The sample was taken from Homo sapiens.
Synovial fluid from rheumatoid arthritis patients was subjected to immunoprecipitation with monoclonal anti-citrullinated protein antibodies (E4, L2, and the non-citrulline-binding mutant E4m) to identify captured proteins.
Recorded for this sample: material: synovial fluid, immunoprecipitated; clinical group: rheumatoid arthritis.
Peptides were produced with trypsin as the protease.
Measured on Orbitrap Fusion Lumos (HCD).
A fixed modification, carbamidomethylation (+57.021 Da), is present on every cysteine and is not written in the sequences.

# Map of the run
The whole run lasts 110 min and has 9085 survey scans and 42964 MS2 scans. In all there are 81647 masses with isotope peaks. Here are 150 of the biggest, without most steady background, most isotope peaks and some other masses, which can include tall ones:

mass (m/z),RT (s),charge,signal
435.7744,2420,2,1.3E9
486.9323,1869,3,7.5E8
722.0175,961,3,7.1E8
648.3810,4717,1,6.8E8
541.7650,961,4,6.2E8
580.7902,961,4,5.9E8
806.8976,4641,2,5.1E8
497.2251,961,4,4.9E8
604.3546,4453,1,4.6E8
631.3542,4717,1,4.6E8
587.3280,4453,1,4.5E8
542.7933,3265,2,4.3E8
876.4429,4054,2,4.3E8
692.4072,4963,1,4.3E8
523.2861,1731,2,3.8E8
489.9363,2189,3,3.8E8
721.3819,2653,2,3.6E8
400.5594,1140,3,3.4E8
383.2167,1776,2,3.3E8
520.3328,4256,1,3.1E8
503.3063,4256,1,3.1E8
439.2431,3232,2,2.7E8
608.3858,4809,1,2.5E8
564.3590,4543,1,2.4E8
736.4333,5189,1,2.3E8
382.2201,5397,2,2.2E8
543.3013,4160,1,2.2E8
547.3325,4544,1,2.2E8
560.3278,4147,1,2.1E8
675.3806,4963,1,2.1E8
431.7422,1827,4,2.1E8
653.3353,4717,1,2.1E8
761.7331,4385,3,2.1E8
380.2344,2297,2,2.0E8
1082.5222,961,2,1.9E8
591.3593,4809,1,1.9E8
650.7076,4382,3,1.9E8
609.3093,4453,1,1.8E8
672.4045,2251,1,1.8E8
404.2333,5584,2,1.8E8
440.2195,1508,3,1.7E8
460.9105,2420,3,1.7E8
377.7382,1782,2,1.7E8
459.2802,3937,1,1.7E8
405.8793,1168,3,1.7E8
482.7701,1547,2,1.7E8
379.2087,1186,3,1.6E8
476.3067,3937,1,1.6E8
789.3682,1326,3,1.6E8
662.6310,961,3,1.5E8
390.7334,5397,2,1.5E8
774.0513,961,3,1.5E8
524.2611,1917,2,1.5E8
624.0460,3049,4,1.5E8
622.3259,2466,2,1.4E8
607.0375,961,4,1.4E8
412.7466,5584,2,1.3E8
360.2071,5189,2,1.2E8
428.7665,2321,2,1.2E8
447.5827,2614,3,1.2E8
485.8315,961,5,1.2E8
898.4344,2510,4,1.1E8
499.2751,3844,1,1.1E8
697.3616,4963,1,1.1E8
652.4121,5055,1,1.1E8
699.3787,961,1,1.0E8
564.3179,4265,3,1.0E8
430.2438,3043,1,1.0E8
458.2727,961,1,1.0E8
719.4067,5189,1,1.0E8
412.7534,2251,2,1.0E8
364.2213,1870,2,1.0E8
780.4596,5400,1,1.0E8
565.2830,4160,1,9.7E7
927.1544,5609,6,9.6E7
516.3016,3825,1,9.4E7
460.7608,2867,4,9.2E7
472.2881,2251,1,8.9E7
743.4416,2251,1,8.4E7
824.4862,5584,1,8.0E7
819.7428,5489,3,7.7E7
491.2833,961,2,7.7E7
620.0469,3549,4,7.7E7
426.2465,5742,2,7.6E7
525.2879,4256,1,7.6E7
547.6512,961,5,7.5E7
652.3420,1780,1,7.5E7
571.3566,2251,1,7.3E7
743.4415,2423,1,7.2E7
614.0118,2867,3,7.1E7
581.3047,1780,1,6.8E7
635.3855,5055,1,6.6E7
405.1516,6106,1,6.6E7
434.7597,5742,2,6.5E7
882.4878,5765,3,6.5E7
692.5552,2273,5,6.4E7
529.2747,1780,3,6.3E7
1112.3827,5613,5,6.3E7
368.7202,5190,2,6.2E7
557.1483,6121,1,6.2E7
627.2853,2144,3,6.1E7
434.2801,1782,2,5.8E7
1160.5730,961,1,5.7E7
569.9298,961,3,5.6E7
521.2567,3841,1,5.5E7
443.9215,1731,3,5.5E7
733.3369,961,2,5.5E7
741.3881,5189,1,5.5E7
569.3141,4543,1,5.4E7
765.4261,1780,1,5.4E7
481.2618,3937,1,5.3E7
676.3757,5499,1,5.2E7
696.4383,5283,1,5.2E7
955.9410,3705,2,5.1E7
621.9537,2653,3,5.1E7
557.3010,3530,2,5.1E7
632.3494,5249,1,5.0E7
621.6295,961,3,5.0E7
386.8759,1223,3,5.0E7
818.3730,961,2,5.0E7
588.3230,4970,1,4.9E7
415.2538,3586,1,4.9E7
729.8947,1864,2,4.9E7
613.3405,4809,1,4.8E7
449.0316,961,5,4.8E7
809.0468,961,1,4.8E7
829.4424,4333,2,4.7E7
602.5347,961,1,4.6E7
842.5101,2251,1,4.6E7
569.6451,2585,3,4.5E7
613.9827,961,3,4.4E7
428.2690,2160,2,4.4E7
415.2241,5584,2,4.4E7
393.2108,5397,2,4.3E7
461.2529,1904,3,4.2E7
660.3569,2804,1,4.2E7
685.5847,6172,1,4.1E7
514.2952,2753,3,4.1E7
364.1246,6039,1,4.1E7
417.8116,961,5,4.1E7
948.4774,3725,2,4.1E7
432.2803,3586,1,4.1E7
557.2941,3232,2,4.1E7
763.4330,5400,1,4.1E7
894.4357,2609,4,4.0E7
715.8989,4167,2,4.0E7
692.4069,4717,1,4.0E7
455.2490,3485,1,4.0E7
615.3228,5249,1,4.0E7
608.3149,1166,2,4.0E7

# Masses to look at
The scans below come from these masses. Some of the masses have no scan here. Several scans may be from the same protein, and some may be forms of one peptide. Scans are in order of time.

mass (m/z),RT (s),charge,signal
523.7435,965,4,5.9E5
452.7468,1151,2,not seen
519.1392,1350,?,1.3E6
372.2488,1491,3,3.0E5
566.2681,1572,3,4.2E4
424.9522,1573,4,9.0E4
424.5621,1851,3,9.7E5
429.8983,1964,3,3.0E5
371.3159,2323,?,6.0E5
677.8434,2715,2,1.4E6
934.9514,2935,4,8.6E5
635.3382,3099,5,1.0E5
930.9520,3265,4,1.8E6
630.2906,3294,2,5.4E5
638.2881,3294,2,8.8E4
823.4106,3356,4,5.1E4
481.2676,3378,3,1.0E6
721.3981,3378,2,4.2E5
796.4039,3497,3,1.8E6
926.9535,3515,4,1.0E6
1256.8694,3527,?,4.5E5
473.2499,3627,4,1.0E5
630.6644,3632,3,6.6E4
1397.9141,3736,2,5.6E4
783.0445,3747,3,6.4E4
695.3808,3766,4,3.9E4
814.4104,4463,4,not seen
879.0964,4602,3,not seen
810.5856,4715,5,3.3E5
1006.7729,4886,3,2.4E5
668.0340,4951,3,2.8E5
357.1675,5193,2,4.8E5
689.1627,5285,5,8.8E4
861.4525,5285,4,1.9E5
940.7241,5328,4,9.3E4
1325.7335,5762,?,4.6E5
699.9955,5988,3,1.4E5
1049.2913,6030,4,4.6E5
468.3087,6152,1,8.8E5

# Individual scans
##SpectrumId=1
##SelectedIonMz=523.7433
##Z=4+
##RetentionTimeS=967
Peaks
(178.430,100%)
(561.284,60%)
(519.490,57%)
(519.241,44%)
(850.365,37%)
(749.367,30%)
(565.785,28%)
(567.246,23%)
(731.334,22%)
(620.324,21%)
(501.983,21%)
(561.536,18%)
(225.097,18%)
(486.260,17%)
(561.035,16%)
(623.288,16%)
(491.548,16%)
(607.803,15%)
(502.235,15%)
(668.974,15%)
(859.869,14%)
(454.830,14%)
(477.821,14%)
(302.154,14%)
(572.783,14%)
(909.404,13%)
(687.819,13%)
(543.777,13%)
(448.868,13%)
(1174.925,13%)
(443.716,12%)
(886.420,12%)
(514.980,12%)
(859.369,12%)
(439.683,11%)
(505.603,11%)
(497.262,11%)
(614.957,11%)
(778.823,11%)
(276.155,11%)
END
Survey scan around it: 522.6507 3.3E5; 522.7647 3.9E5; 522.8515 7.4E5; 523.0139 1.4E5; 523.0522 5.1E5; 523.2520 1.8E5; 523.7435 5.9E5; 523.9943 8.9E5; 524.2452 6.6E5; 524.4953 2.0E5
Interpreted peaks:
ion	m/z
y2 +EK	276.155
y6	620.324
y7 +E	749.367
y8 +H	886.420
y8++	443.716
y10++ +VT	543.777
y11++ +Q	607.803
y12++ +C	687.819
y13++ +S	731.334
y16+++ +RSY	623.288
y17+++ +H	668.974
y17++++	501.983
b2 +SH	225.097
b7++	439.683
b12+++	491.548
b15++ +GST	859.369
y6-NH3++	302.154
b15-H2O++	850.365
precursor-H2O++++	519.241
precursor-NH3++++	519.490
y17++++ 13C	502.235
b15++ 13C	859.869
Sequence: SHRSYSCQVTHEGSTVEK
Probability correct: 0.99

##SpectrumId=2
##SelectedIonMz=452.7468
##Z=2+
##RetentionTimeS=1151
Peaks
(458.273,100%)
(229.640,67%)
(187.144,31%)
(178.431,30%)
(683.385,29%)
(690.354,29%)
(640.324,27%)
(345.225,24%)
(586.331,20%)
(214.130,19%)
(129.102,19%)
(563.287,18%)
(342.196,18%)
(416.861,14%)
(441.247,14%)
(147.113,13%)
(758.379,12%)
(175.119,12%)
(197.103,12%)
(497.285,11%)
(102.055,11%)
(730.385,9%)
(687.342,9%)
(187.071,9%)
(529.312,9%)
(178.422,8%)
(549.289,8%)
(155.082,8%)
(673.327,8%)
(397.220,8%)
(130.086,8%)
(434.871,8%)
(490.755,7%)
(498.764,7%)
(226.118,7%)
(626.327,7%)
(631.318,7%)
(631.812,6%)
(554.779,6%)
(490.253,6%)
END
Interpreted peaks:
ion	m/z
y1 +K	147.113
y6	690.354
b4	458.273
b4++	229.640
b6 +DN	687.342
b7 +A	758.379
y1-H2O	129.102
y1-NH3	130.086
y6-NH3	673.327
b4-NH3	441.247
a2	187.144
a7	730.385
Sequence: TISRDNAK
Probability correct: 0.95

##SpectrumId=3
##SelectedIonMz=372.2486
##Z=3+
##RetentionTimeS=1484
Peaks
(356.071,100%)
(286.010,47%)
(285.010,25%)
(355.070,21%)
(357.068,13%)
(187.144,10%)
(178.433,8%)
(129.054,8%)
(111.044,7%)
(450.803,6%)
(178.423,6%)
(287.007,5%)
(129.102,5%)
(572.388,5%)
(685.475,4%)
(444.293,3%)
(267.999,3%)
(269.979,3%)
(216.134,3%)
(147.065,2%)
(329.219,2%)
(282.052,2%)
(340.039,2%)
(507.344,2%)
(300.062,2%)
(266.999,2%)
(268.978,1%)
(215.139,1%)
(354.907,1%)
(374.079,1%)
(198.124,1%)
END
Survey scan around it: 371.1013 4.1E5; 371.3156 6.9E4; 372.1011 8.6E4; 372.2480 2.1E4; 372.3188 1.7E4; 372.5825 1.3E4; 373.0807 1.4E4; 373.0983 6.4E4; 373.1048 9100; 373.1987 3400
Interpreted peaks:
ion	m/z
y4	444.293
y5 +K	572.388
y6 +I	685.475
y8++ +SK	450.803
y9++ +I	507.344
b2 +TI	215.139
a2	187.144
Sequence: TISKIKGLVR
Probability correct: 0.90

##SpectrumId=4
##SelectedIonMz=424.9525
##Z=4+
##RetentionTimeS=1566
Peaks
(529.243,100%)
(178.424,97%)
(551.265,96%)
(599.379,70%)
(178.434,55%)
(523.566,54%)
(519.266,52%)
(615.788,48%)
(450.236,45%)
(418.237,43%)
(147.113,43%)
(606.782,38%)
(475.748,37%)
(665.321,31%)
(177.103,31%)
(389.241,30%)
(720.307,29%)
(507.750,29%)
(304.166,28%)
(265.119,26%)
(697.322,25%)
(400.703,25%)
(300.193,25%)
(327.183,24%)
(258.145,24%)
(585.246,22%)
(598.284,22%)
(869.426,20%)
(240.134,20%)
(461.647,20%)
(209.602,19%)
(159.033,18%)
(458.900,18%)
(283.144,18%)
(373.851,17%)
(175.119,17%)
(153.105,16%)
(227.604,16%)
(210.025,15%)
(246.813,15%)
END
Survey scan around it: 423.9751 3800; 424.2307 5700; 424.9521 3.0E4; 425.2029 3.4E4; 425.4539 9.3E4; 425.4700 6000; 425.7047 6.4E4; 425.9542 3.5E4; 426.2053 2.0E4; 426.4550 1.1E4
Interpreted peaks:
ion	m/z
y1 +R	175.119
y6++	327.183
y7++ +M(ox)	400.703
y8++ +V	450.236
y9++ +D	507.750
y10++ +S	551.265
y11++ +E	615.788
y12++ +Y	697.322
b3 +VGF	304.166
y8-CH4SO++	418.237
y9-CH4SO++	475.748
y10-CH4SO++	519.266
y11-H2O++	606.782
y12-CH4SO++	665.321
Sequence: VGFYESDVM(ox)GRGHAR
Probability correct: 0.99

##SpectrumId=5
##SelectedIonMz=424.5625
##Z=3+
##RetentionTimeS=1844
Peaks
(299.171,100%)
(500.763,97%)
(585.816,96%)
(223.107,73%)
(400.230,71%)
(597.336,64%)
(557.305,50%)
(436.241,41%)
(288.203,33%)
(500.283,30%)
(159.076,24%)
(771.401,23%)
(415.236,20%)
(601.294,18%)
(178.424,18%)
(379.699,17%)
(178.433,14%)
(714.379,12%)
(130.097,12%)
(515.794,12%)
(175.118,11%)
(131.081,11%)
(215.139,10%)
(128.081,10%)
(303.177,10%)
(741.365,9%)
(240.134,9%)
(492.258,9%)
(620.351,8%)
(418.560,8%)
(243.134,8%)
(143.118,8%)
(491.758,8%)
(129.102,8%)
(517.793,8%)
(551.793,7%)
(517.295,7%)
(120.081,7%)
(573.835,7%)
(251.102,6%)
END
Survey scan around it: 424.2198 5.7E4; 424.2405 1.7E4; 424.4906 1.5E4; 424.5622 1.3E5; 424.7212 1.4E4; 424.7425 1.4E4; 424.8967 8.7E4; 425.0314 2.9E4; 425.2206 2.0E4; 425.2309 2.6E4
Interpreted peaks:
ion	m/z
y1 +R	175.118
y3 +AG	303.177
y4 +P	400.230
y7++ +SRD	379.699
y8++ +L	436.241
y9++ +E	500.763
y10++ +L	557.305
y11++ +G	585.816
b2 +TG	159.076
y7-NH3	741.365
y9-H2O++	491.758
a2	131.081
precursor-H2O+++	418.560
int. LE-CO	215.139
int. LE	243.134
y9-H2O++ 13C	492.258
Sequence: TGLELSRDPAGR
Probability correct: 0.99

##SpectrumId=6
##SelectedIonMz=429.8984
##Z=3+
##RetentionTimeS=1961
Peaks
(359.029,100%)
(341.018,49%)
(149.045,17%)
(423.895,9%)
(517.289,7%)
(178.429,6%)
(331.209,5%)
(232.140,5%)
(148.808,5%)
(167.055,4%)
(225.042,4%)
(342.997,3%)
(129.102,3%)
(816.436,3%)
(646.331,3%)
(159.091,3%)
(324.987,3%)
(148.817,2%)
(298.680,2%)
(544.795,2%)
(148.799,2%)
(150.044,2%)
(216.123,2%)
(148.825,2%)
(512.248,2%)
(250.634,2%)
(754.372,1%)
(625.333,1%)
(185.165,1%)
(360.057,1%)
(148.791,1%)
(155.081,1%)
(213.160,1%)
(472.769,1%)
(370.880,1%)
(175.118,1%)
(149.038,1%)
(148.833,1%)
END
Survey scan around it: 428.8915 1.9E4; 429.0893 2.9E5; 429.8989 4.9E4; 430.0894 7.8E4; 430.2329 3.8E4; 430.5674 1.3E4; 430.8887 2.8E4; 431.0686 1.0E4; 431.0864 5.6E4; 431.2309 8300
Interpreted peaks:
ion	m/z
y1 +R	175.118
y2 +G	232.140
y3 +V	331.209
y4 +W	517.289
y5 +E	646.331
y7 +GL	816.436
y8++ +K	472.769
y10++ +SG	544.795
y4-NH3++	250.634
b6-NH3	512.248
b7-NH3	625.333
b8-NH3	754.372
precursor-H2O+++	423.895
imm. W	159.091
Sequence: QASGKGLEWVGR
Probability correct: 0.99

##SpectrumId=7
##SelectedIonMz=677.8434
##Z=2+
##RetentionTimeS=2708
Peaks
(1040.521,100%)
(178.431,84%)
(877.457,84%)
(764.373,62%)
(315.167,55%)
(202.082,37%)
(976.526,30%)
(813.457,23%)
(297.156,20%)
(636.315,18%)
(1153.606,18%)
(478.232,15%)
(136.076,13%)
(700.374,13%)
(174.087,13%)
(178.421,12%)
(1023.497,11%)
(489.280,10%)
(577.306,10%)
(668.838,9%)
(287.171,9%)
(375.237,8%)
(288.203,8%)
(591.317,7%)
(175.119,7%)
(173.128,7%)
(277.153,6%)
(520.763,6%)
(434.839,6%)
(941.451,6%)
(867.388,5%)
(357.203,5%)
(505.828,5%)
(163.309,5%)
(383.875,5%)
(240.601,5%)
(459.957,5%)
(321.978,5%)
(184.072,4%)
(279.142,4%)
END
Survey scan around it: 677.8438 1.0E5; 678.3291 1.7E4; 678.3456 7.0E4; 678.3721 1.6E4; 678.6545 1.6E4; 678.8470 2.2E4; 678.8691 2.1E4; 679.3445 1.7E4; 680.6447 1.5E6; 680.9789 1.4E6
Interpreted peaks:
ion	m/z
y1 +R	175.119
y2 +L	288.203
y3 +S	375.237
y4 +N	489.280
y5 +M(ox)	636.315
y6 +Q	764.373
y7 +L	877.457
y8 +Y	1040.521
y8++	520.763
y9 +L	1153.606
y9++	577.306
b2 +NS	202.082
b3 +L	315.167
b4 +Y	478.232
b5 +L	591.317
y6-CH4SO	700.374
y7-CH4SO	813.457
y8-CH4SO	976.526
y8-NH3	1023.497
b2-H2O	184.072
b3-H2O	297.156
a2	174.087
a3	287.171
precursor-H2O++	668.838
int. LY	277.153
imm. Y	136.076
Sequence: NSLYLQM(ox)NSLR
Probability correct: 0.99

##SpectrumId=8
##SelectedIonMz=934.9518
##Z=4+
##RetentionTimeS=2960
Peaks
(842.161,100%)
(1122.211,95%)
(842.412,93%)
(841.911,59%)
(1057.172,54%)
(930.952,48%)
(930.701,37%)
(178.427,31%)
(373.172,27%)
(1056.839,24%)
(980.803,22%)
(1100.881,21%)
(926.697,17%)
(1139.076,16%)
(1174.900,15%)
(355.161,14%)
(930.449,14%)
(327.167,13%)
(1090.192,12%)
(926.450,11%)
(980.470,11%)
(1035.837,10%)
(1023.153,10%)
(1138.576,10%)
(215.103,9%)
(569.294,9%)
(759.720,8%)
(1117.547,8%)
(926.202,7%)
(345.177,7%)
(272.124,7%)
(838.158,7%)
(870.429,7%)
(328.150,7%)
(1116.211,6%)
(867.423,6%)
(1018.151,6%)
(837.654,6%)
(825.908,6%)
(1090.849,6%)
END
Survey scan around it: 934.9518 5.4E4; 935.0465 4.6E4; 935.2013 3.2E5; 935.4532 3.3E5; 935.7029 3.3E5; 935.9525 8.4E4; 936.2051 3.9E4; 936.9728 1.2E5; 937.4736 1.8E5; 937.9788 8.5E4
Interpreted peaks:
ion	m/z
y20++	1138.576
y26+++	980.470
y27+++ +Q	1023.153
y28+++ +T	1056.839
y30+++ +PV	1122.211
y32+++ +GT	1174.900
b2 +VD	215.103
b3 +G	272.124
b4 +T	373.172
b6 +PV	569.294
b4-H2O	355.161
a4	345.177
precursor-H2O++++	930.449
precursor-NH3++++	930.701
int. TQP	327.167
precursor-NH3++++ 13C	930.952
y26+++ 13C	980.803
y28+++ 13C	1057.172
y20++ 13C	1139.076
Sequence: VDGTPVTQGM(ox)ETTQPSKQSNNKYM(ox)ASSYLTLTAR
Probability correct: 0.60
Runners-up: none of these (confidence 0.40)

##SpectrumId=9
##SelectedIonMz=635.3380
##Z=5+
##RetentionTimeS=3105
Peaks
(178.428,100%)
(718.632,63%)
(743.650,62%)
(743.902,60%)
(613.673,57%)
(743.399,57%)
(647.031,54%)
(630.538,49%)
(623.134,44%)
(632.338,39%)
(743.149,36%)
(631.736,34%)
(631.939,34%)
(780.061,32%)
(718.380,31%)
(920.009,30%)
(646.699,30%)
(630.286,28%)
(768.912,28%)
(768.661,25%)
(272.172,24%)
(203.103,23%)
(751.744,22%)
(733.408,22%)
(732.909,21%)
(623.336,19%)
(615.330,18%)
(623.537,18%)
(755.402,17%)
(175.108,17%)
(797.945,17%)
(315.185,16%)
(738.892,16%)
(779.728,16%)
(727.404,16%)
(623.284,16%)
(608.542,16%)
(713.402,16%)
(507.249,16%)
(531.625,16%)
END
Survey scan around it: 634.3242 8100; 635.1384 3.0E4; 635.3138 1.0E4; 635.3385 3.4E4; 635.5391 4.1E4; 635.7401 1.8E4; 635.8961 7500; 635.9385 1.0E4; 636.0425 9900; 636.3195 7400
Interpreted peaks: -
Sequence: unidentified

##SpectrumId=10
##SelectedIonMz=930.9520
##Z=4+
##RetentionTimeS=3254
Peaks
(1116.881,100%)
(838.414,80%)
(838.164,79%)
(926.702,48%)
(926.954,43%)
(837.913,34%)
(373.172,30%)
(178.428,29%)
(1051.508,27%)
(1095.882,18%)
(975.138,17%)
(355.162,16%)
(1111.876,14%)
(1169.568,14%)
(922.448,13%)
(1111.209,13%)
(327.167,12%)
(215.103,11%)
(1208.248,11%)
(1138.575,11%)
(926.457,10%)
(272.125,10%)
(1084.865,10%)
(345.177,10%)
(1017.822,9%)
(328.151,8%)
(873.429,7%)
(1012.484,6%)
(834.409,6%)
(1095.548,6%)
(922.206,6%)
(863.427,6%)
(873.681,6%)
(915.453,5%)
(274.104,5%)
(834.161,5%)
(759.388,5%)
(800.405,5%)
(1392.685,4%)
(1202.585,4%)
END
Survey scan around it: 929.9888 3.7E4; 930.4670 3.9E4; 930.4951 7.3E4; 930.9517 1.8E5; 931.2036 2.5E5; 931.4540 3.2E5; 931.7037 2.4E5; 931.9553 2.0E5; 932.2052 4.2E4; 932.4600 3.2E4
Interpreted peaks:
ion	m/z
y12	1392.685
y20++	1138.575
y20+++	759.388
y26+++	975.138
y27+++ +Q	1017.822
y28+++ +T	1051.508
y30+++ +PV	1116.881
y32+++ +GT	1169.568
b2 +VD	215.103
b3 +G	272.125
b4 +T	373.172
b4-H2O	355.162
a4	345.177
precursor-H2O++++	926.457
precursor-NH3++++	926.702
int. DGT	274.104
int. TQP	327.167
precursor-NH3++++ 13C	926.954
Sequence: VDGTPVTQGMETTQPSKQSNNKYM(ox)ASSYLTLTAR
Probability correct: 0.90

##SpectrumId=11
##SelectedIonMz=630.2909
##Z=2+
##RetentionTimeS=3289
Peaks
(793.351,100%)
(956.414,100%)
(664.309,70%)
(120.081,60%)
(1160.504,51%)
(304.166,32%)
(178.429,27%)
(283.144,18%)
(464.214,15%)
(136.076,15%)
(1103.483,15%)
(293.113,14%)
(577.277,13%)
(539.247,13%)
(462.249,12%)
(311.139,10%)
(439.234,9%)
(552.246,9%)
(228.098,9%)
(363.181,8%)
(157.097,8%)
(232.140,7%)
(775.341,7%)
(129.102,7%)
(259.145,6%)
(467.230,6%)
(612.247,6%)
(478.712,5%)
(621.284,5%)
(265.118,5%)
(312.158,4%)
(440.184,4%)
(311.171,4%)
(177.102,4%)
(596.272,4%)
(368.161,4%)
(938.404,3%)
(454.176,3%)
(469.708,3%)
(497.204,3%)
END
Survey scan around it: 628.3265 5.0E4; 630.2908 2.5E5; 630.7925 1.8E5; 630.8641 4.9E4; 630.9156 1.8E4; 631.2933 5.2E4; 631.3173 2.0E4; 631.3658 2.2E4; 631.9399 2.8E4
Interpreted peaks:
ion	m/z
y2 +GR	232.140
y3 +M	363.181
y4 +V	462.249
y5 +D	577.277
y6 +S	664.309
y7 +E	793.351
y8 +Y	956.414
y8++	478.712
y9 +F	1103.483
y9++	552.246
y10 +G	1160.504
b2 +VG	157.097
b3 +F	304.166
b4 +Y	467.230
b5 +E	596.272
y7-H2O	775.341
y8-H2O	938.404
y8-H2O++	469.708
a2	129.102
a4	439.234
precursor-H2O++	621.284
int. YE-CO	265.118
int. FY-CO	283.144
int. YE	293.113
int. FY	311.139
int. GFY	368.161
int. FYE	440.184
int. GFYE	497.204
imm. F	120.081
imm. Y	136.076
Sequence: VGFYESDVMGR
Probability correct: 0.99

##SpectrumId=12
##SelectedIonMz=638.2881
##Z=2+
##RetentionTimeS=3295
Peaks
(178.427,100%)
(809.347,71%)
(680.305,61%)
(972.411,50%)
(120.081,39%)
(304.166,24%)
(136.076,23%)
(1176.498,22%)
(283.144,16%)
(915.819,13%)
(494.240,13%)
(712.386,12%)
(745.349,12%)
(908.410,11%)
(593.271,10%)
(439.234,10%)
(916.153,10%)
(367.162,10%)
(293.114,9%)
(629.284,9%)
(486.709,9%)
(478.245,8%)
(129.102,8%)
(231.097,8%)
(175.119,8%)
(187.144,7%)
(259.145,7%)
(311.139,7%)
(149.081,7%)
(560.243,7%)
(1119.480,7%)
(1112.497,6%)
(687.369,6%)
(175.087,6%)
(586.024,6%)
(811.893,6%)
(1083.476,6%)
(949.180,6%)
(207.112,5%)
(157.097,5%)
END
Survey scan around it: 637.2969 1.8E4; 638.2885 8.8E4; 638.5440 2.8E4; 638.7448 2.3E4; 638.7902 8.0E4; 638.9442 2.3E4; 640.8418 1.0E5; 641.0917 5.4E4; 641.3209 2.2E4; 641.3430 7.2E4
Against scan 11, the neutral mass is about 15.99 Da heavier. Recurring here: scan 11's b2 and b3. Moved by the same mass: that scan's y4 to 478.245, y5 to 593.271, y6 to 680.305, y7 to 809.347, y8 to 972.411.
Interpreted peaks:
ion	m/z
y1 +R	175.119
y4 +VM(ox)G	478.245
y5 +D	593.271
y6 +S	680.305
y7 +E	809.347
y8 +Y	972.411
y8++	486.709
y9 +F	1119.480
y9++	560.243
y10 +G	1176.498
b2 +VG	157.097
b3 +F	304.166
y7-CH4SO	745.349
y8-CH4SO	908.410
y10-CH4SO	1112.497
a2	129.102
precursor-H2O++	629.284
int. FY-CO	283.144
int. YE	293.114
int. FY	311.139
imm. F	120.081
imm. Y	136.076
Sequence: VGFYESDVM(ox)GR
Probability correct: 0.99

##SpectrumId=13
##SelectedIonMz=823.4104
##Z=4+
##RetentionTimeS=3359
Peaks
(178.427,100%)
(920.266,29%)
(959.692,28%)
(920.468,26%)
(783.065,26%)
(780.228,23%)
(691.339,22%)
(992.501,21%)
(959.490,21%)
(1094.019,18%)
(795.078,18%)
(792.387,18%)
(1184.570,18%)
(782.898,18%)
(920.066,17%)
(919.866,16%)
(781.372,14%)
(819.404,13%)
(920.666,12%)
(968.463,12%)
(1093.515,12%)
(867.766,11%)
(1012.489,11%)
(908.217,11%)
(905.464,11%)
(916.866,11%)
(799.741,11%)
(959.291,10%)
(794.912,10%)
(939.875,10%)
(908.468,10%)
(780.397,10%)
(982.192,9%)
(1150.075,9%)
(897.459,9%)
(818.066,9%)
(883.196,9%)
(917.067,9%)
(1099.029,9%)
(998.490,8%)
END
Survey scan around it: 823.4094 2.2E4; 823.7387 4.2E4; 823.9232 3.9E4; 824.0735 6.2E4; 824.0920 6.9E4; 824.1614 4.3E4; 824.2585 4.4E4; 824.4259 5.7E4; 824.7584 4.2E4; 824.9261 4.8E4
Interpreted peaks:
ion	m/z
y5	691.339
y6 +T	792.387
y7 +L	905.464
y8 +S	992.501
b19++	968.463
b21++ +SY	1093.515
b22++ +L	1150.075
b23-H2O++	1184.570
b21++ 13C	1094.019
Sequence: AGVETTTPSKQSNNKYAASSYLSLTPEQW(kyn)K
Probability correct: 0.35
Runners-up: none of these (confidence 0.65)

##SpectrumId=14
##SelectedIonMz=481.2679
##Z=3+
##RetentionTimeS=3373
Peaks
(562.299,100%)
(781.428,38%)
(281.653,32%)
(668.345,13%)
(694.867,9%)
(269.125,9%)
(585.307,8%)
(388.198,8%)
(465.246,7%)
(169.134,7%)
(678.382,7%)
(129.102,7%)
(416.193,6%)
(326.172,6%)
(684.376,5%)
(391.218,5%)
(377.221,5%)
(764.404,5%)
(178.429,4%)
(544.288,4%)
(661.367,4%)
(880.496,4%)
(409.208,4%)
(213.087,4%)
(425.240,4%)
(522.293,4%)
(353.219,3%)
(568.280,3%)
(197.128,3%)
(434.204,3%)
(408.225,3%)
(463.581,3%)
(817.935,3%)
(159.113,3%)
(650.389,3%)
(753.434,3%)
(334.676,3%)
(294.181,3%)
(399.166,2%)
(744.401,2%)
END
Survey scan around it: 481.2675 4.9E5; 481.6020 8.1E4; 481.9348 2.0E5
Interpreted peaks:
ion	m/z
y2 +FK	294.181
y3 +N	408.225
y4 +G	465.246
y5 +P	562.299
y5++	281.653
y6 +V	661.367
b6	668.345
b6++	334.676
b7 +L	781.428
b7++	391.218
b8 +V	880.496
y1-H2O	129.102
b7-NH3	764.404
a7	753.434
int. PV-CO	169.134
int. PV	197.128
int. PD	213.087
int. PGN	269.125
int. PDL	326.172
int. PVPD	409.208
int. PGNF	416.193
int. VPDL	425.240
int. PVPDL	522.293
Sequence: MKPVPDLVPGNFK
Probability correct: 0.99

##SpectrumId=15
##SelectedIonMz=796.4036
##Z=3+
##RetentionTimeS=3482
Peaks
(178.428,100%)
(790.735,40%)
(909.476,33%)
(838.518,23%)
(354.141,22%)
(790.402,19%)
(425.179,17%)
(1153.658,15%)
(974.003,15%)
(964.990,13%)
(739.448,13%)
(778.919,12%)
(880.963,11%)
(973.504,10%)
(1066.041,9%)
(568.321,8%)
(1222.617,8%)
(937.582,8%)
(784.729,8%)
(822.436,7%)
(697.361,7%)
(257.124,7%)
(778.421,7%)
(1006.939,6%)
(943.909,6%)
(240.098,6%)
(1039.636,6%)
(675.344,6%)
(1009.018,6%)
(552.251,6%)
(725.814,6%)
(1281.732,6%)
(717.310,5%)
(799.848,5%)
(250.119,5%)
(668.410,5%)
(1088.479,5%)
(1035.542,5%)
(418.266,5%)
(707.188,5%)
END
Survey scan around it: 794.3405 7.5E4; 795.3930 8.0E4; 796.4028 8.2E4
Interpreted peaks:
ion	m/z
y4	418.266
y6 +LH	668.410
y7 +A	739.448
y8 +V	838.518
y9 +V	937.582
y11 +DT	1153.658
y12 +Q	1281.732
y15++ +SST	778.919
y17++ +GF	880.963
y18++ +G	909.476
y19++ +Q	973.504
y20++ +A	1009.018
y21++ +N	1066.041
b2 +QQ	257.124
y11-H2O++	568.321
y19-NH3++	964.990
b2-NH3	240.098
b3-NH3	354.141
b4-NH3	425.179
b5-H2O	552.251
b11-H2O	1088.479
precursor-H2O+++	790.402
precursor-NH3+++	790.735
y19++ 13C	974.003
Sequence: QQNAQGGFSSTQDTVVALHALSK
Probability correct: 0.99

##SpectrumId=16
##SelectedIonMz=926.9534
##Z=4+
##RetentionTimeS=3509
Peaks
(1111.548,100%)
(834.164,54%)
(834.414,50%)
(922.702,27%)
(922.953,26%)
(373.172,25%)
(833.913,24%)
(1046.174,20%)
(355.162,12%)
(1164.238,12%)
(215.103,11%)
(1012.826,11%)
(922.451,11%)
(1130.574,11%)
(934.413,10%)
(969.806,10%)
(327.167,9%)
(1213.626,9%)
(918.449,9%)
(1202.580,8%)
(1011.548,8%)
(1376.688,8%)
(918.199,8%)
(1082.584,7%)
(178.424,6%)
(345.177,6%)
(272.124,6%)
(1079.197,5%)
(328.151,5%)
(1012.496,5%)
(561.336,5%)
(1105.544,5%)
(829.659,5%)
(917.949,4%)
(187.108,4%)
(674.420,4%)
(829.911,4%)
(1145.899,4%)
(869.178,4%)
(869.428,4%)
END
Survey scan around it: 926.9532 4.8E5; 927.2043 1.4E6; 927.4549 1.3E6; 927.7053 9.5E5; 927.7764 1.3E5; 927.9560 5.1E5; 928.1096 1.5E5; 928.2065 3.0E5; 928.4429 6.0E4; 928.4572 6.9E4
Against scan 10, the neutral mass is about 15.99 Da lighter. The peaks in common include scan 10's b2, b3 and b4. Moved by the same mass, divided by the ion's charge: that scan's y12 to 1376.688, y20++ to 1130.574, y26+++ to 969.806, y27+++ to 1012.496, y28+++ to 1046.174.
Interpreted peaks:
ion	m/z
y5	561.336
y6 +L	674.420
y9 +SSY	1011.548
y10 +A	1082.584
y11 +M	1213.626
y12 +Y	1376.688
y20++	1130.574
y26+++	969.806
y27+++ +Q	1012.496
y28+++ +T	1046.174
y29+++ +V	1079.197
y30+++ +P	1111.548
y32+++ +GT	1164.238
y33+++ +D	1202.580
b2 +VD	215.103
b3 +G	272.124
b4 +T	373.172
b4-H2O	355.162
a2	187.108
a4	345.177
precursor-H2O++++	922.451
precursor-NH3++++	922.702
int. TQP	327.167
precursor-NH3++++ 13C	922.953
y27+++ 13C	1012.826
Sequence: VDGTPVTQGMETTQPSKQSNNKYMASSYLTLTAR
Probability correct: 0.90

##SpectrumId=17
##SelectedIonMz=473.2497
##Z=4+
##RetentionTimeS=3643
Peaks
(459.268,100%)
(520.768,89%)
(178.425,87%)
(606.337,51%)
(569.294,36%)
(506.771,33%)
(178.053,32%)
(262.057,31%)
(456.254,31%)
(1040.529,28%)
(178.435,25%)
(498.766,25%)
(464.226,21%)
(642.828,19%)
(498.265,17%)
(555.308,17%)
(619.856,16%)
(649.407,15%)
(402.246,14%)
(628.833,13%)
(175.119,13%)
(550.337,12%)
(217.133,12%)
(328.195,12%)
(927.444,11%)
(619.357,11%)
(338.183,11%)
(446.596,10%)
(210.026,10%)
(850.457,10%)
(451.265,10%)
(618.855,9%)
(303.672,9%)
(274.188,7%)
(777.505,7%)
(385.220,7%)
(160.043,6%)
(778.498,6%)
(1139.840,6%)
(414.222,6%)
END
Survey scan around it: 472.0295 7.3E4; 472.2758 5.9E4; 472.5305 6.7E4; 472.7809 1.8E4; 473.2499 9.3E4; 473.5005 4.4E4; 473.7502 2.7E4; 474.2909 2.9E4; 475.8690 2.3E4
Interpreted peaks:
ion	m/z
y1 +R	175.119
y2 +V	274.188
y3 +Q	402.246
y4 +G	459.268
y5 +F	606.337
y5++	303.672
y7 +PF	850.457
b8	927.444
b8++	464.226
b9 +I	1040.529
b9++	520.768
b10++ +P	569.294
b11++ +F	642.828
y3-NH3	385.220
Sequence: VDSHFRQGIPFFGQVR
Probability correct: 0.99

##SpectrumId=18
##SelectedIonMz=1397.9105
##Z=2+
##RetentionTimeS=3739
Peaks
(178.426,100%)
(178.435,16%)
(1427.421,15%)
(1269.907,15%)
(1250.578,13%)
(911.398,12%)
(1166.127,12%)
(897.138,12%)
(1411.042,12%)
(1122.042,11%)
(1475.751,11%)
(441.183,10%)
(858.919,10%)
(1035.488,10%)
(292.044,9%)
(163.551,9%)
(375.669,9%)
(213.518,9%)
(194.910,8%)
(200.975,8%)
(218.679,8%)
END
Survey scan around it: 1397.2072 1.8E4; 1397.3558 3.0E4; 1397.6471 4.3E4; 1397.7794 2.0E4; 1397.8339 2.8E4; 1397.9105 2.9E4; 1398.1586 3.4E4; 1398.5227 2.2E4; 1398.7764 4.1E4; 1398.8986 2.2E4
Interpreted peaks: -
Sequence: unknown

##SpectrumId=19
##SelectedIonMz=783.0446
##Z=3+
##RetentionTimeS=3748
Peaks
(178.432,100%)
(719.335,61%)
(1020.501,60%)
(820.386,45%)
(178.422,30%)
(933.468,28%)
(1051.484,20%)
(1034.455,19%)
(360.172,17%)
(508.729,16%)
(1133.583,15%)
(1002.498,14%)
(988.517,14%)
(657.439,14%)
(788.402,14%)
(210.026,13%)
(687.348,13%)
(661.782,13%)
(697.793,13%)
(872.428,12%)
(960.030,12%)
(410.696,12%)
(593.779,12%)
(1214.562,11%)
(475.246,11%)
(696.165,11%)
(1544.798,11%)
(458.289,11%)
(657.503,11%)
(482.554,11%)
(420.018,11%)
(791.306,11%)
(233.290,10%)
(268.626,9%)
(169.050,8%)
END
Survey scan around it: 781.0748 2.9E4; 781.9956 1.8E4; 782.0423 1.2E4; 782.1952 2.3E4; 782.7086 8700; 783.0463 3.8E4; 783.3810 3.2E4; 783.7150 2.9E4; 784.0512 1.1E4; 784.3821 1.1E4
Interpreted peaks:
ion	m/z
y5	719.335
y5++	360.172
y6 +T	820.386
y6++	410.696
y7 +L	933.468
y8 +S	1020.501
y9 +L	1133.583
b10	1051.484
y8-H2O	1002.498
b10-NH3	1034.455
Sequence: QSNNKYAASSYLSLTPEQW(diox)K
Probability correct: 0.35
Runners-up: none of these (confidence 0.65)

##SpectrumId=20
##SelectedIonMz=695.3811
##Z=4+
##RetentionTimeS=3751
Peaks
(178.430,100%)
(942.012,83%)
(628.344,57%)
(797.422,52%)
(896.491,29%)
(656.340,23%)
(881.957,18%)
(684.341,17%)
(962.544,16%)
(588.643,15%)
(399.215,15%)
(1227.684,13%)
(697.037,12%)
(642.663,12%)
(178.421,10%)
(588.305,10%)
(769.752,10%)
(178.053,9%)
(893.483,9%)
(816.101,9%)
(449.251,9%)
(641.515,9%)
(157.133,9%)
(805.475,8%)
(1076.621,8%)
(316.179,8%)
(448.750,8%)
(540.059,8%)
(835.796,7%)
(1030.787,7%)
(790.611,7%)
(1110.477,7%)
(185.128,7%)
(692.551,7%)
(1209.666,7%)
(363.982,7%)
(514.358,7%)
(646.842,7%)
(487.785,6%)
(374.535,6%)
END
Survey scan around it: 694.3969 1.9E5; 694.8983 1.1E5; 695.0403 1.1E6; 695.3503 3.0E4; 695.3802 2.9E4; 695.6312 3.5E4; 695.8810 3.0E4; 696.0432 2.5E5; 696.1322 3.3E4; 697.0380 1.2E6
Interpreted peaks:
ion	m/z
y5	656.340
y15++	893.483
y16++ +P	942.012
y16+++	628.344
y20+++	769.752
b6	684.341
b7 +L	797.422
b7++	399.215
b8 +V	896.491
b8++	448.750
Sequence: M(ox)KPVPDLVPGNFKSQLQKVPPEWK
Probability correct: 0.90

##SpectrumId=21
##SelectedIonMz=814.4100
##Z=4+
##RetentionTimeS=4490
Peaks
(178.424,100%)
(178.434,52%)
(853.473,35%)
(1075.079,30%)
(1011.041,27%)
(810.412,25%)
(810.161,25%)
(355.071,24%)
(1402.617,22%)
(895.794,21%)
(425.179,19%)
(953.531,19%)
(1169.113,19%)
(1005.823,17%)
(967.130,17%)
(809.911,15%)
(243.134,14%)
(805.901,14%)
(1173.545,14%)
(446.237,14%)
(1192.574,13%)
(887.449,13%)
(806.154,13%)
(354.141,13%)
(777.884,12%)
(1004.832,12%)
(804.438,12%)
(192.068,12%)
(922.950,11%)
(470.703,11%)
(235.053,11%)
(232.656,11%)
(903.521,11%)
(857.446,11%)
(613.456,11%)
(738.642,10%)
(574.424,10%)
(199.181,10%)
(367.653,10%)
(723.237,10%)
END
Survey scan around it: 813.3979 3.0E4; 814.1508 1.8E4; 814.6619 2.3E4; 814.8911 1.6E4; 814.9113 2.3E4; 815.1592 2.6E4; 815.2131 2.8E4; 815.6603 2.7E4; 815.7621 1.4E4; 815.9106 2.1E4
Interpreted peaks:
ion	m/z
y16++	853.473
y18++ +TV	953.531
y19++ +D	1011.041
y20++ +Q	1075.079
y22++ +ST	1169.113
y26+++	895.794
b26+++	887.449
b3-NH3	354.141
b4-NH3	425.179
precursor-H2O++++	809.911
precursor-NH3++++	810.161
precursor-NH3++++ 13C	810.412
Sequence: QQNAQGGFSSTQDTVVALHALSKYGAATFTR
Probability correct: 0.60
Runners-up: none of these (confidence 0.40)

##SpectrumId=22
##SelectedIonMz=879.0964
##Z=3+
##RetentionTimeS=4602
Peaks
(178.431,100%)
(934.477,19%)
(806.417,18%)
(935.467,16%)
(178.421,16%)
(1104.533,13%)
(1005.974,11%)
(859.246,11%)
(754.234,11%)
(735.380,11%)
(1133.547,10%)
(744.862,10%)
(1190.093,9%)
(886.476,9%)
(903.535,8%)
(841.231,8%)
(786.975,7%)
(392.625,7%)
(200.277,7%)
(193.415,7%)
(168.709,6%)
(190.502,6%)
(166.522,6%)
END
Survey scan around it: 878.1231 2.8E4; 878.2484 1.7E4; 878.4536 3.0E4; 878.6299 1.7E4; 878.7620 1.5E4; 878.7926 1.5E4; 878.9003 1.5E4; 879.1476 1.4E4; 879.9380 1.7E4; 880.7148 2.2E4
Interpreted peaks: -
Sequence: not identified

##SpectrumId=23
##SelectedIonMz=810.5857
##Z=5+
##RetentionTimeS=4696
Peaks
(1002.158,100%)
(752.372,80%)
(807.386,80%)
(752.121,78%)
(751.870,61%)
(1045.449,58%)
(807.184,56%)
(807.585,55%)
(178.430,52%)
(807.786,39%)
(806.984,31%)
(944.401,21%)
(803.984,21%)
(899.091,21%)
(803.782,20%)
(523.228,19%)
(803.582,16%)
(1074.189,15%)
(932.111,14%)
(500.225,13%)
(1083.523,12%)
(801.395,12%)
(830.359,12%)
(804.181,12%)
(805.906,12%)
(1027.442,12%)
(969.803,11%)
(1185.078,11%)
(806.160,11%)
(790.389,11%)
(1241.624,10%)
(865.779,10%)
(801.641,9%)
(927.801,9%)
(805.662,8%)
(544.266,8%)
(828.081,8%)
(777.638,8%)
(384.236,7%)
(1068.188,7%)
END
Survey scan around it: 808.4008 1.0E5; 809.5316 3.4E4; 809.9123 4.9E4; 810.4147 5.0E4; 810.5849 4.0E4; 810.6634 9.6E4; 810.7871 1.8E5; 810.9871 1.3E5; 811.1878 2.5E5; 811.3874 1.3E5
Interpreted peaks:
ion	m/z
y25+++	899.091
y26+++ +V	932.111
y27+++ +L	969.803
y28+++ +P	1002.158
b4	384.236
b5 +C	544.266
b8 +NGD	830.359
b10 +GG	944.401
b11 +T	1045.449
b11++	523.228
b11-H2O	1027.442
precursor-H2O^5	806.984
precursor-NH3^5	807.184
precursor-NH3^5 13C	807.386
precursor-NH3^5 13C2	807.585
precursor-NH3^5 13C3	807.786
Sequence: RGGICNGDGGTPLVCEGLAHGVASFSLGPCGRGPDFFTR
Probability correct: 0.60
Runners-up: none of these (confidence 0.40)

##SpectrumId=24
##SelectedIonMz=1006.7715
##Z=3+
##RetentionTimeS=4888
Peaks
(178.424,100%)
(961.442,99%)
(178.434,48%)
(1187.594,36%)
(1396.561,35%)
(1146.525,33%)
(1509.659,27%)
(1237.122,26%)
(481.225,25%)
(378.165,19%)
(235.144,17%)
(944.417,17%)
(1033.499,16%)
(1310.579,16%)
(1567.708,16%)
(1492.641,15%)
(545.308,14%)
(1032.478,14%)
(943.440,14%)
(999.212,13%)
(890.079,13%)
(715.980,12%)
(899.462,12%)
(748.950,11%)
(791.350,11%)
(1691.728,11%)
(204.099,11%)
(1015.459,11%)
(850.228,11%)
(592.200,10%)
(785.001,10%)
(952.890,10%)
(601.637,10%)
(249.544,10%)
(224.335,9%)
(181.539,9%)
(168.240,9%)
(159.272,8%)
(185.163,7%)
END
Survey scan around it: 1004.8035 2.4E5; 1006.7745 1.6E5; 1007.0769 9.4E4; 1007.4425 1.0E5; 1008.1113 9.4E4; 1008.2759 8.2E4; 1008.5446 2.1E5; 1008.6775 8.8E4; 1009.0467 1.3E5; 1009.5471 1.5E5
Interpreted peaks:
ion	m/z
y2 +NA	204.099
y9	961.442
y9++	481.225
y10 +A	1032.478
y11 +N	1146.525
b3 +VYD	378.165
b11	1396.561
b12 +I	1509.659
y9-H2O	943.440
y9-NH3	944.417
y10-NH3	1015.459
y14-NH3	1492.641
b14-H2O	1691.728
a2	235.144
Sequence: VYDYYETDEFAIAEYNAPCSKDLGNA
Probability correct: 0.90

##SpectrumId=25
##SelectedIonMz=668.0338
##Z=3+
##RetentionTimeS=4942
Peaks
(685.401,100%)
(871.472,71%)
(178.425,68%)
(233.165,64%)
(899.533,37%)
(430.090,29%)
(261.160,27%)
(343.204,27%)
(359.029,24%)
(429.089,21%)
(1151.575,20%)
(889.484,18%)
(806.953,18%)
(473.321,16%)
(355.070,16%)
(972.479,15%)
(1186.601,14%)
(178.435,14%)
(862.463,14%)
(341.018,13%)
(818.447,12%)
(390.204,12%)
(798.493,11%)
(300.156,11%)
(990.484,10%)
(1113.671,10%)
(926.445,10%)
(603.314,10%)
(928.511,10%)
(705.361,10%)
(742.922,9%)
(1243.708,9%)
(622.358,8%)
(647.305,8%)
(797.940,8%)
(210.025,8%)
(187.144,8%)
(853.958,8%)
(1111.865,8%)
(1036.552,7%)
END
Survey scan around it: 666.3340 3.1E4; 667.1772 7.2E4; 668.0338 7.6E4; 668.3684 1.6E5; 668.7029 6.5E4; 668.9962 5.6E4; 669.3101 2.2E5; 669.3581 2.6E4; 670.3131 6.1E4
Interpreted peaks:
ion	m/z
y4	473.321
y6 +PD	685.401
y6++	343.204
y7 +I	798.493
y8 +T	899.533
y10 +TI	1113.671
y13++ +ELE	742.922
y14++ +Q	806.953
y15++ +E	871.472
b2 +FL	261.160
b3 +E	390.204
b5 +QE	647.305
b8 +LET	990.484
y14-H2O++	797.940
y15-H2O++	862.463
b8-H2O	972.479
b10-H2O	1186.601
a2	233.165
Sequence: FLEQELETITIPDLRGK
Probability correct: 0.99
Likely co-fragmented peptide: LADFALLCLDGK (2+), giving b3 300.156, y6 705.361, y7 818.447, y8 889.484, y9 1036.552, y10 1151.575

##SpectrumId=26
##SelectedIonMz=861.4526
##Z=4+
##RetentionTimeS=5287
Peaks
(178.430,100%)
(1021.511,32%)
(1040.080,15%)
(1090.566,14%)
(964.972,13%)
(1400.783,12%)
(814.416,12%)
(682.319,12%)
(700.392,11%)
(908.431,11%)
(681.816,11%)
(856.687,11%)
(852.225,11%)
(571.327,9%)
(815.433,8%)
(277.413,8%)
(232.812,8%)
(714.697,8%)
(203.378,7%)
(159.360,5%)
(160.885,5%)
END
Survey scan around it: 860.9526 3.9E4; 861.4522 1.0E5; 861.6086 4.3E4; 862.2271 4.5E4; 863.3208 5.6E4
Interpreted peaks:
ion	m/z
y5	571.327
y7 +QD	814.416
y9 +YI	1090.566
y12++ +PLV	700.392
y18++	1040.080
b11++	681.816
b15++	908.431
b16++ +L	964.972
b17++ +I	1021.511
precursor-NH3++++	856.687
b11++ 13C	682.319
Sequence: FRVVSMDENFHPLNELIPLVYIQDPKGNR at M+2
Probability correct: 0.90

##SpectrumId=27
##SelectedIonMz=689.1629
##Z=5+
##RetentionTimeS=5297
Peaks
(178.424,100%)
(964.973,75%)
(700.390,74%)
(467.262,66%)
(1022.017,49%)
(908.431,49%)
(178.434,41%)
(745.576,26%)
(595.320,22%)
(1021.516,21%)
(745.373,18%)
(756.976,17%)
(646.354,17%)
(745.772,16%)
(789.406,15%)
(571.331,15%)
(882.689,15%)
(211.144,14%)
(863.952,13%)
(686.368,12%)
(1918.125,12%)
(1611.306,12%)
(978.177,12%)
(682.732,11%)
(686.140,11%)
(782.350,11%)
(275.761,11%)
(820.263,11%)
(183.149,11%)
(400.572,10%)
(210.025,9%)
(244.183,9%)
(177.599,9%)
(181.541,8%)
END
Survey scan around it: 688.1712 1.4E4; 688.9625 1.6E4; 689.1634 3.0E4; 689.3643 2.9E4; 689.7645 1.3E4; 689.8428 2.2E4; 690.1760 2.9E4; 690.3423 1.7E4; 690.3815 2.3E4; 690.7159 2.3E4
Interpreted peaks:
ion	m/z
y5	571.331
y10++	595.320
y12++ +PL	700.390
y12+++	467.262
b15++	908.431
b16++ +L	964.973
b17++ +I	1021.516
int. PL-CO	183.149
int. PL	211.144
b17++ 13C	1022.017
Sequence: FRVVSMDENFHPLNELIPLVYIQDPKGNR at M+1
Probability correct: 0.60
Runners-up: none of these (confidence 0.40)

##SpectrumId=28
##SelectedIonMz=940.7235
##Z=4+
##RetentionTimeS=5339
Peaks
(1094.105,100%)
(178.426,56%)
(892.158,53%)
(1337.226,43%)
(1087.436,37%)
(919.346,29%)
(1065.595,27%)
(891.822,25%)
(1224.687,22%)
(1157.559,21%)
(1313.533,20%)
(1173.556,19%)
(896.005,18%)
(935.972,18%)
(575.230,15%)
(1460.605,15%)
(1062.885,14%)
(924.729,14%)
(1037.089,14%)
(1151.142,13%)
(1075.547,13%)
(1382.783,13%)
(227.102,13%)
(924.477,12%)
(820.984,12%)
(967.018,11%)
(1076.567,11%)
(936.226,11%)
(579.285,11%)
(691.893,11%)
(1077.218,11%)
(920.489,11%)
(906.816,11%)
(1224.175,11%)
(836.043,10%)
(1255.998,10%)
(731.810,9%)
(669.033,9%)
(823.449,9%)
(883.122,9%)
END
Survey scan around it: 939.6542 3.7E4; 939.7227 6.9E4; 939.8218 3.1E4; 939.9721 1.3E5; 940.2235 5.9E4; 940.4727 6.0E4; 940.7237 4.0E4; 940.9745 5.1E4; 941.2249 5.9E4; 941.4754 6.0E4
Interpreted peaks:
ion	m/z
y12	1382.783
y12++	691.893
y18++	1037.089
y19++ +G	1065.595
y20++ +G	1094.105
y22++ +FL	1224.175
y24++ +PE	1337.226
y24+++	891.822
b5	575.230
b8 +PSC	919.346
b10 +PA	1087.436
b12 +PE	1313.533
b13 +F	1460.605
precursor-H2O++++	936.226
int. PE	227.102
y24+++ 13C	892.158
y22++ 13C	1224.687
Sequence: YGPPCPSCPAPEFLGGPSVFLFPPKPKDTLMISR
Probability correct: 0.90

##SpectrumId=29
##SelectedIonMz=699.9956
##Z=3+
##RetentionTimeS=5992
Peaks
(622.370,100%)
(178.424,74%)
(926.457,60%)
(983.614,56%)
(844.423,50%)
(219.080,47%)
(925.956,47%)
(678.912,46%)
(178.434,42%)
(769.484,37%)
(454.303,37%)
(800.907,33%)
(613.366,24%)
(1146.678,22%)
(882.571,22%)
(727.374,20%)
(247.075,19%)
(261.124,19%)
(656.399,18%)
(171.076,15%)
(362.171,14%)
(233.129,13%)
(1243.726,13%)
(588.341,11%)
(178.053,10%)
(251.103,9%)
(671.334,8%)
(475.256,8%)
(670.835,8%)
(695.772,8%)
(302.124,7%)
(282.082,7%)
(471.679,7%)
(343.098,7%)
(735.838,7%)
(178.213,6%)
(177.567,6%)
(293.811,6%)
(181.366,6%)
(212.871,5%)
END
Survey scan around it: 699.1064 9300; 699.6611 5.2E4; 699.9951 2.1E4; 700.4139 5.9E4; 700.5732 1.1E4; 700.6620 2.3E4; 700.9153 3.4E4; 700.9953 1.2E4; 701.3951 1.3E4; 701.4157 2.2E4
Interpreted peaks:
ion	m/z
y12++	670.835
y13++ +L	727.374
y14++ +F	800.907
y15++ +S	844.423
y16++ +Y	925.956
b2 +DM	247.075
a2	219.080
y12++ 13C	671.334
y16++ 13C	926.457
Sequence: DMYSFLEDMGLKAFTNSK at M+1
Probability correct: 0.90

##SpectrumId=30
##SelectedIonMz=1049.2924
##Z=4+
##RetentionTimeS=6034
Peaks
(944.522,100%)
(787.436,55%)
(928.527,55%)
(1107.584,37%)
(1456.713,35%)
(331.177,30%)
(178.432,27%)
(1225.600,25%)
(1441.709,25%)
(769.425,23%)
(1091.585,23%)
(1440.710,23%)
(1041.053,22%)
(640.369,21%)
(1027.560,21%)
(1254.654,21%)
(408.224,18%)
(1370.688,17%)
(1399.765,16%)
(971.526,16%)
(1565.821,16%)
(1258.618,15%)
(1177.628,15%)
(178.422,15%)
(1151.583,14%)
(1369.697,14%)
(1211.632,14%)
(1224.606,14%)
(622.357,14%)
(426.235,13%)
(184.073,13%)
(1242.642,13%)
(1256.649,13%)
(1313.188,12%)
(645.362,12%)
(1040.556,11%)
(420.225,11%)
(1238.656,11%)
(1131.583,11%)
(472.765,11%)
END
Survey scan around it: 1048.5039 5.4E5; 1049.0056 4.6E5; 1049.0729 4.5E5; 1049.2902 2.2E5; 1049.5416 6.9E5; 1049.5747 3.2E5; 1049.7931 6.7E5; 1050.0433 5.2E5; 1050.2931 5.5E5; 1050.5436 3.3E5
Interpreted peaks:
ion	m/z
y3 +AW(ox)K	420.225
y9	944.522
y9++	472.765
y10 +Y	1107.584
y11 +F	1254.654
y13 +SD	1456.713
b5	426.235
b7 +TL	640.369
b8 +F	787.436
b24++	1256.649
b25++ +L	1313.188
y2-H2O	331.177
b5-H2O	408.224
b7-H2O	622.357
b8-H2O	769.425
int. PSVTLF	645.362
Sequence: AAPSVTLFPPSSEELQANKATLVCLISDFYPGAVTVAW(ox)K
Probability correct: 0.40
Runners-up: none of these (confidence 0.60)

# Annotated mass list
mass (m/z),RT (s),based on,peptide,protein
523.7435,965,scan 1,SHRSYSCQVTHEGSTVEK,IGLC2 (or a close relative)
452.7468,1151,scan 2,TISRDNAK,IGHV3-9 (or a close relative)
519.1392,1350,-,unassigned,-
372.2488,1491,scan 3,TISKIKGLVR,-
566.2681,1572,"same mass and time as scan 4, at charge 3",VGFYESDVM(ox)GRGHAR,A2M
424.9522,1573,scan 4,VGFYESDVM(ox)GRGHAR,A2M
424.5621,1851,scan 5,TGLELSRDPAGR,PLTP
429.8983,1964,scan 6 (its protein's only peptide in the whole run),QASGKGLEWVGR,IGHV3-73 (rests on one peptide)
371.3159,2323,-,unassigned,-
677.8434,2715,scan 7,NSLYLQM(ox)NSLR,IGHV3-9 (or a close relative)
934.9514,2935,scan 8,VDGTPVTQGM(ox)ETTQPSKQSNNKYM(ox)ASSYLTLTAR (uncertain),-
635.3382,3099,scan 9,unassigned,-
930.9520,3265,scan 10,VDGTPVTQGMETTQPSKQSNNKYM(ox)ASSYLTLTAR,-
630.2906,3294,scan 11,VGFYESDVMGR,A2M
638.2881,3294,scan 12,VGFYESDVM(ox)GR,A2M
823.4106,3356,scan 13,AGVETTTPSKQSNNKYAASSYLSLTPEQW(kyn)K (only a guess),"IGLC2 (or a close relative), if the peptide is right"
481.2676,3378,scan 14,MKPVPDLVPGNFK,FGA
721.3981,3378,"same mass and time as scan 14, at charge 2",MKPVPDLVPGNFK,FGA
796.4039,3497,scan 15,QQNAQGGFSSTQDTVVALHALSK,A2M
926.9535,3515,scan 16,VDGTPVTQGMETTQPSKQSNNKYMASSYLTLTAR,-
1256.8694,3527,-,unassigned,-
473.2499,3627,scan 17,VDSHFRQGIPFFGQVR,A2M
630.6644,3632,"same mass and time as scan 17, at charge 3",VDSHFRQGIPFFGQVR,A2M
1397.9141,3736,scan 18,unassigned,-
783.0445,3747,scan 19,QSNNKYAASSYLSLTPEQW(diox)K (only a guess),"IGLC2 (or a close relative), if the peptide is right"
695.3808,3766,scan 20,M(ox)KPVPDLVPGNFKSQLQKVPPEWK,FGA
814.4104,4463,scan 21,QQNAQGGFSSTQDTVVALHALSKYGAATFTR (uncertain),"A2M, if the peptide is right"
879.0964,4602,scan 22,unassigned,-
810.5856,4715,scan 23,RGGICNGDGGTPLVCEGLAHGVASFSLGPCGRGPDFFTR (uncertain),"AZU1, if the peptide is right"
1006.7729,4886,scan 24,VYDYYETDEFAIAEYNAPCSKDLGNA,A2M
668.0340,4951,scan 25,FLEQELETITIPDLRGK,PLTP
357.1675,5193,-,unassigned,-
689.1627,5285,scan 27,FRVVSMDENFHPLNELIPLVYIQDPKGNR at M+1 (uncertain),"A2M, if the peptide is right"
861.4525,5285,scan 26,FRVVSMDENFHPLNELIPLVYIQDPKGNR at M+2,A2M
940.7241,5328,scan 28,YGPPCPSCPAPEFLGGPSVFLFPPKPKDTLMISR,IGHG4
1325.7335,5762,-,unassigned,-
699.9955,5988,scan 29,DMYSFLEDMGLKAFTNSK at M+1,A2M
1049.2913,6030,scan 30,AAPSVTLFPPSSEELQANKATLVCLISDFYPGAVTVAW(ox)K (only a guess),"IGLC2 (or a close relative), if the peptide is right"
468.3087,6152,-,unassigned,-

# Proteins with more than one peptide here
- Scans 2 and 7: 2 peptides of Immunoglobulin heavy variable 3-9 (IGHV3-9, P01782). These scans cover residues 88-106 of its 118 residues. Each could also come from a close relative.
- Scans 4, 11, 12, 15, 17, 24, 26 and 29: 7 peptides of Alpha-2-macroglobulin (A2M, P01023). These scans cover residues 146-174, 355-370, 665-682, 705-719, 1241-1263 and 1449-1474 of its 1474 residues. Scans 21 and 27 may belong here too.
- Scans 5 and 25: 2 peptides of Phospholipid transfer protein (PLTP, P55058). These scans cover residues 41-57 and 127-138 of its 493 residues.
- Scans 14 and 20: 2 peptides of Fibrinogen alpha chain (FGA, P02671). These scans cover residues 226-249 of its 866 residues.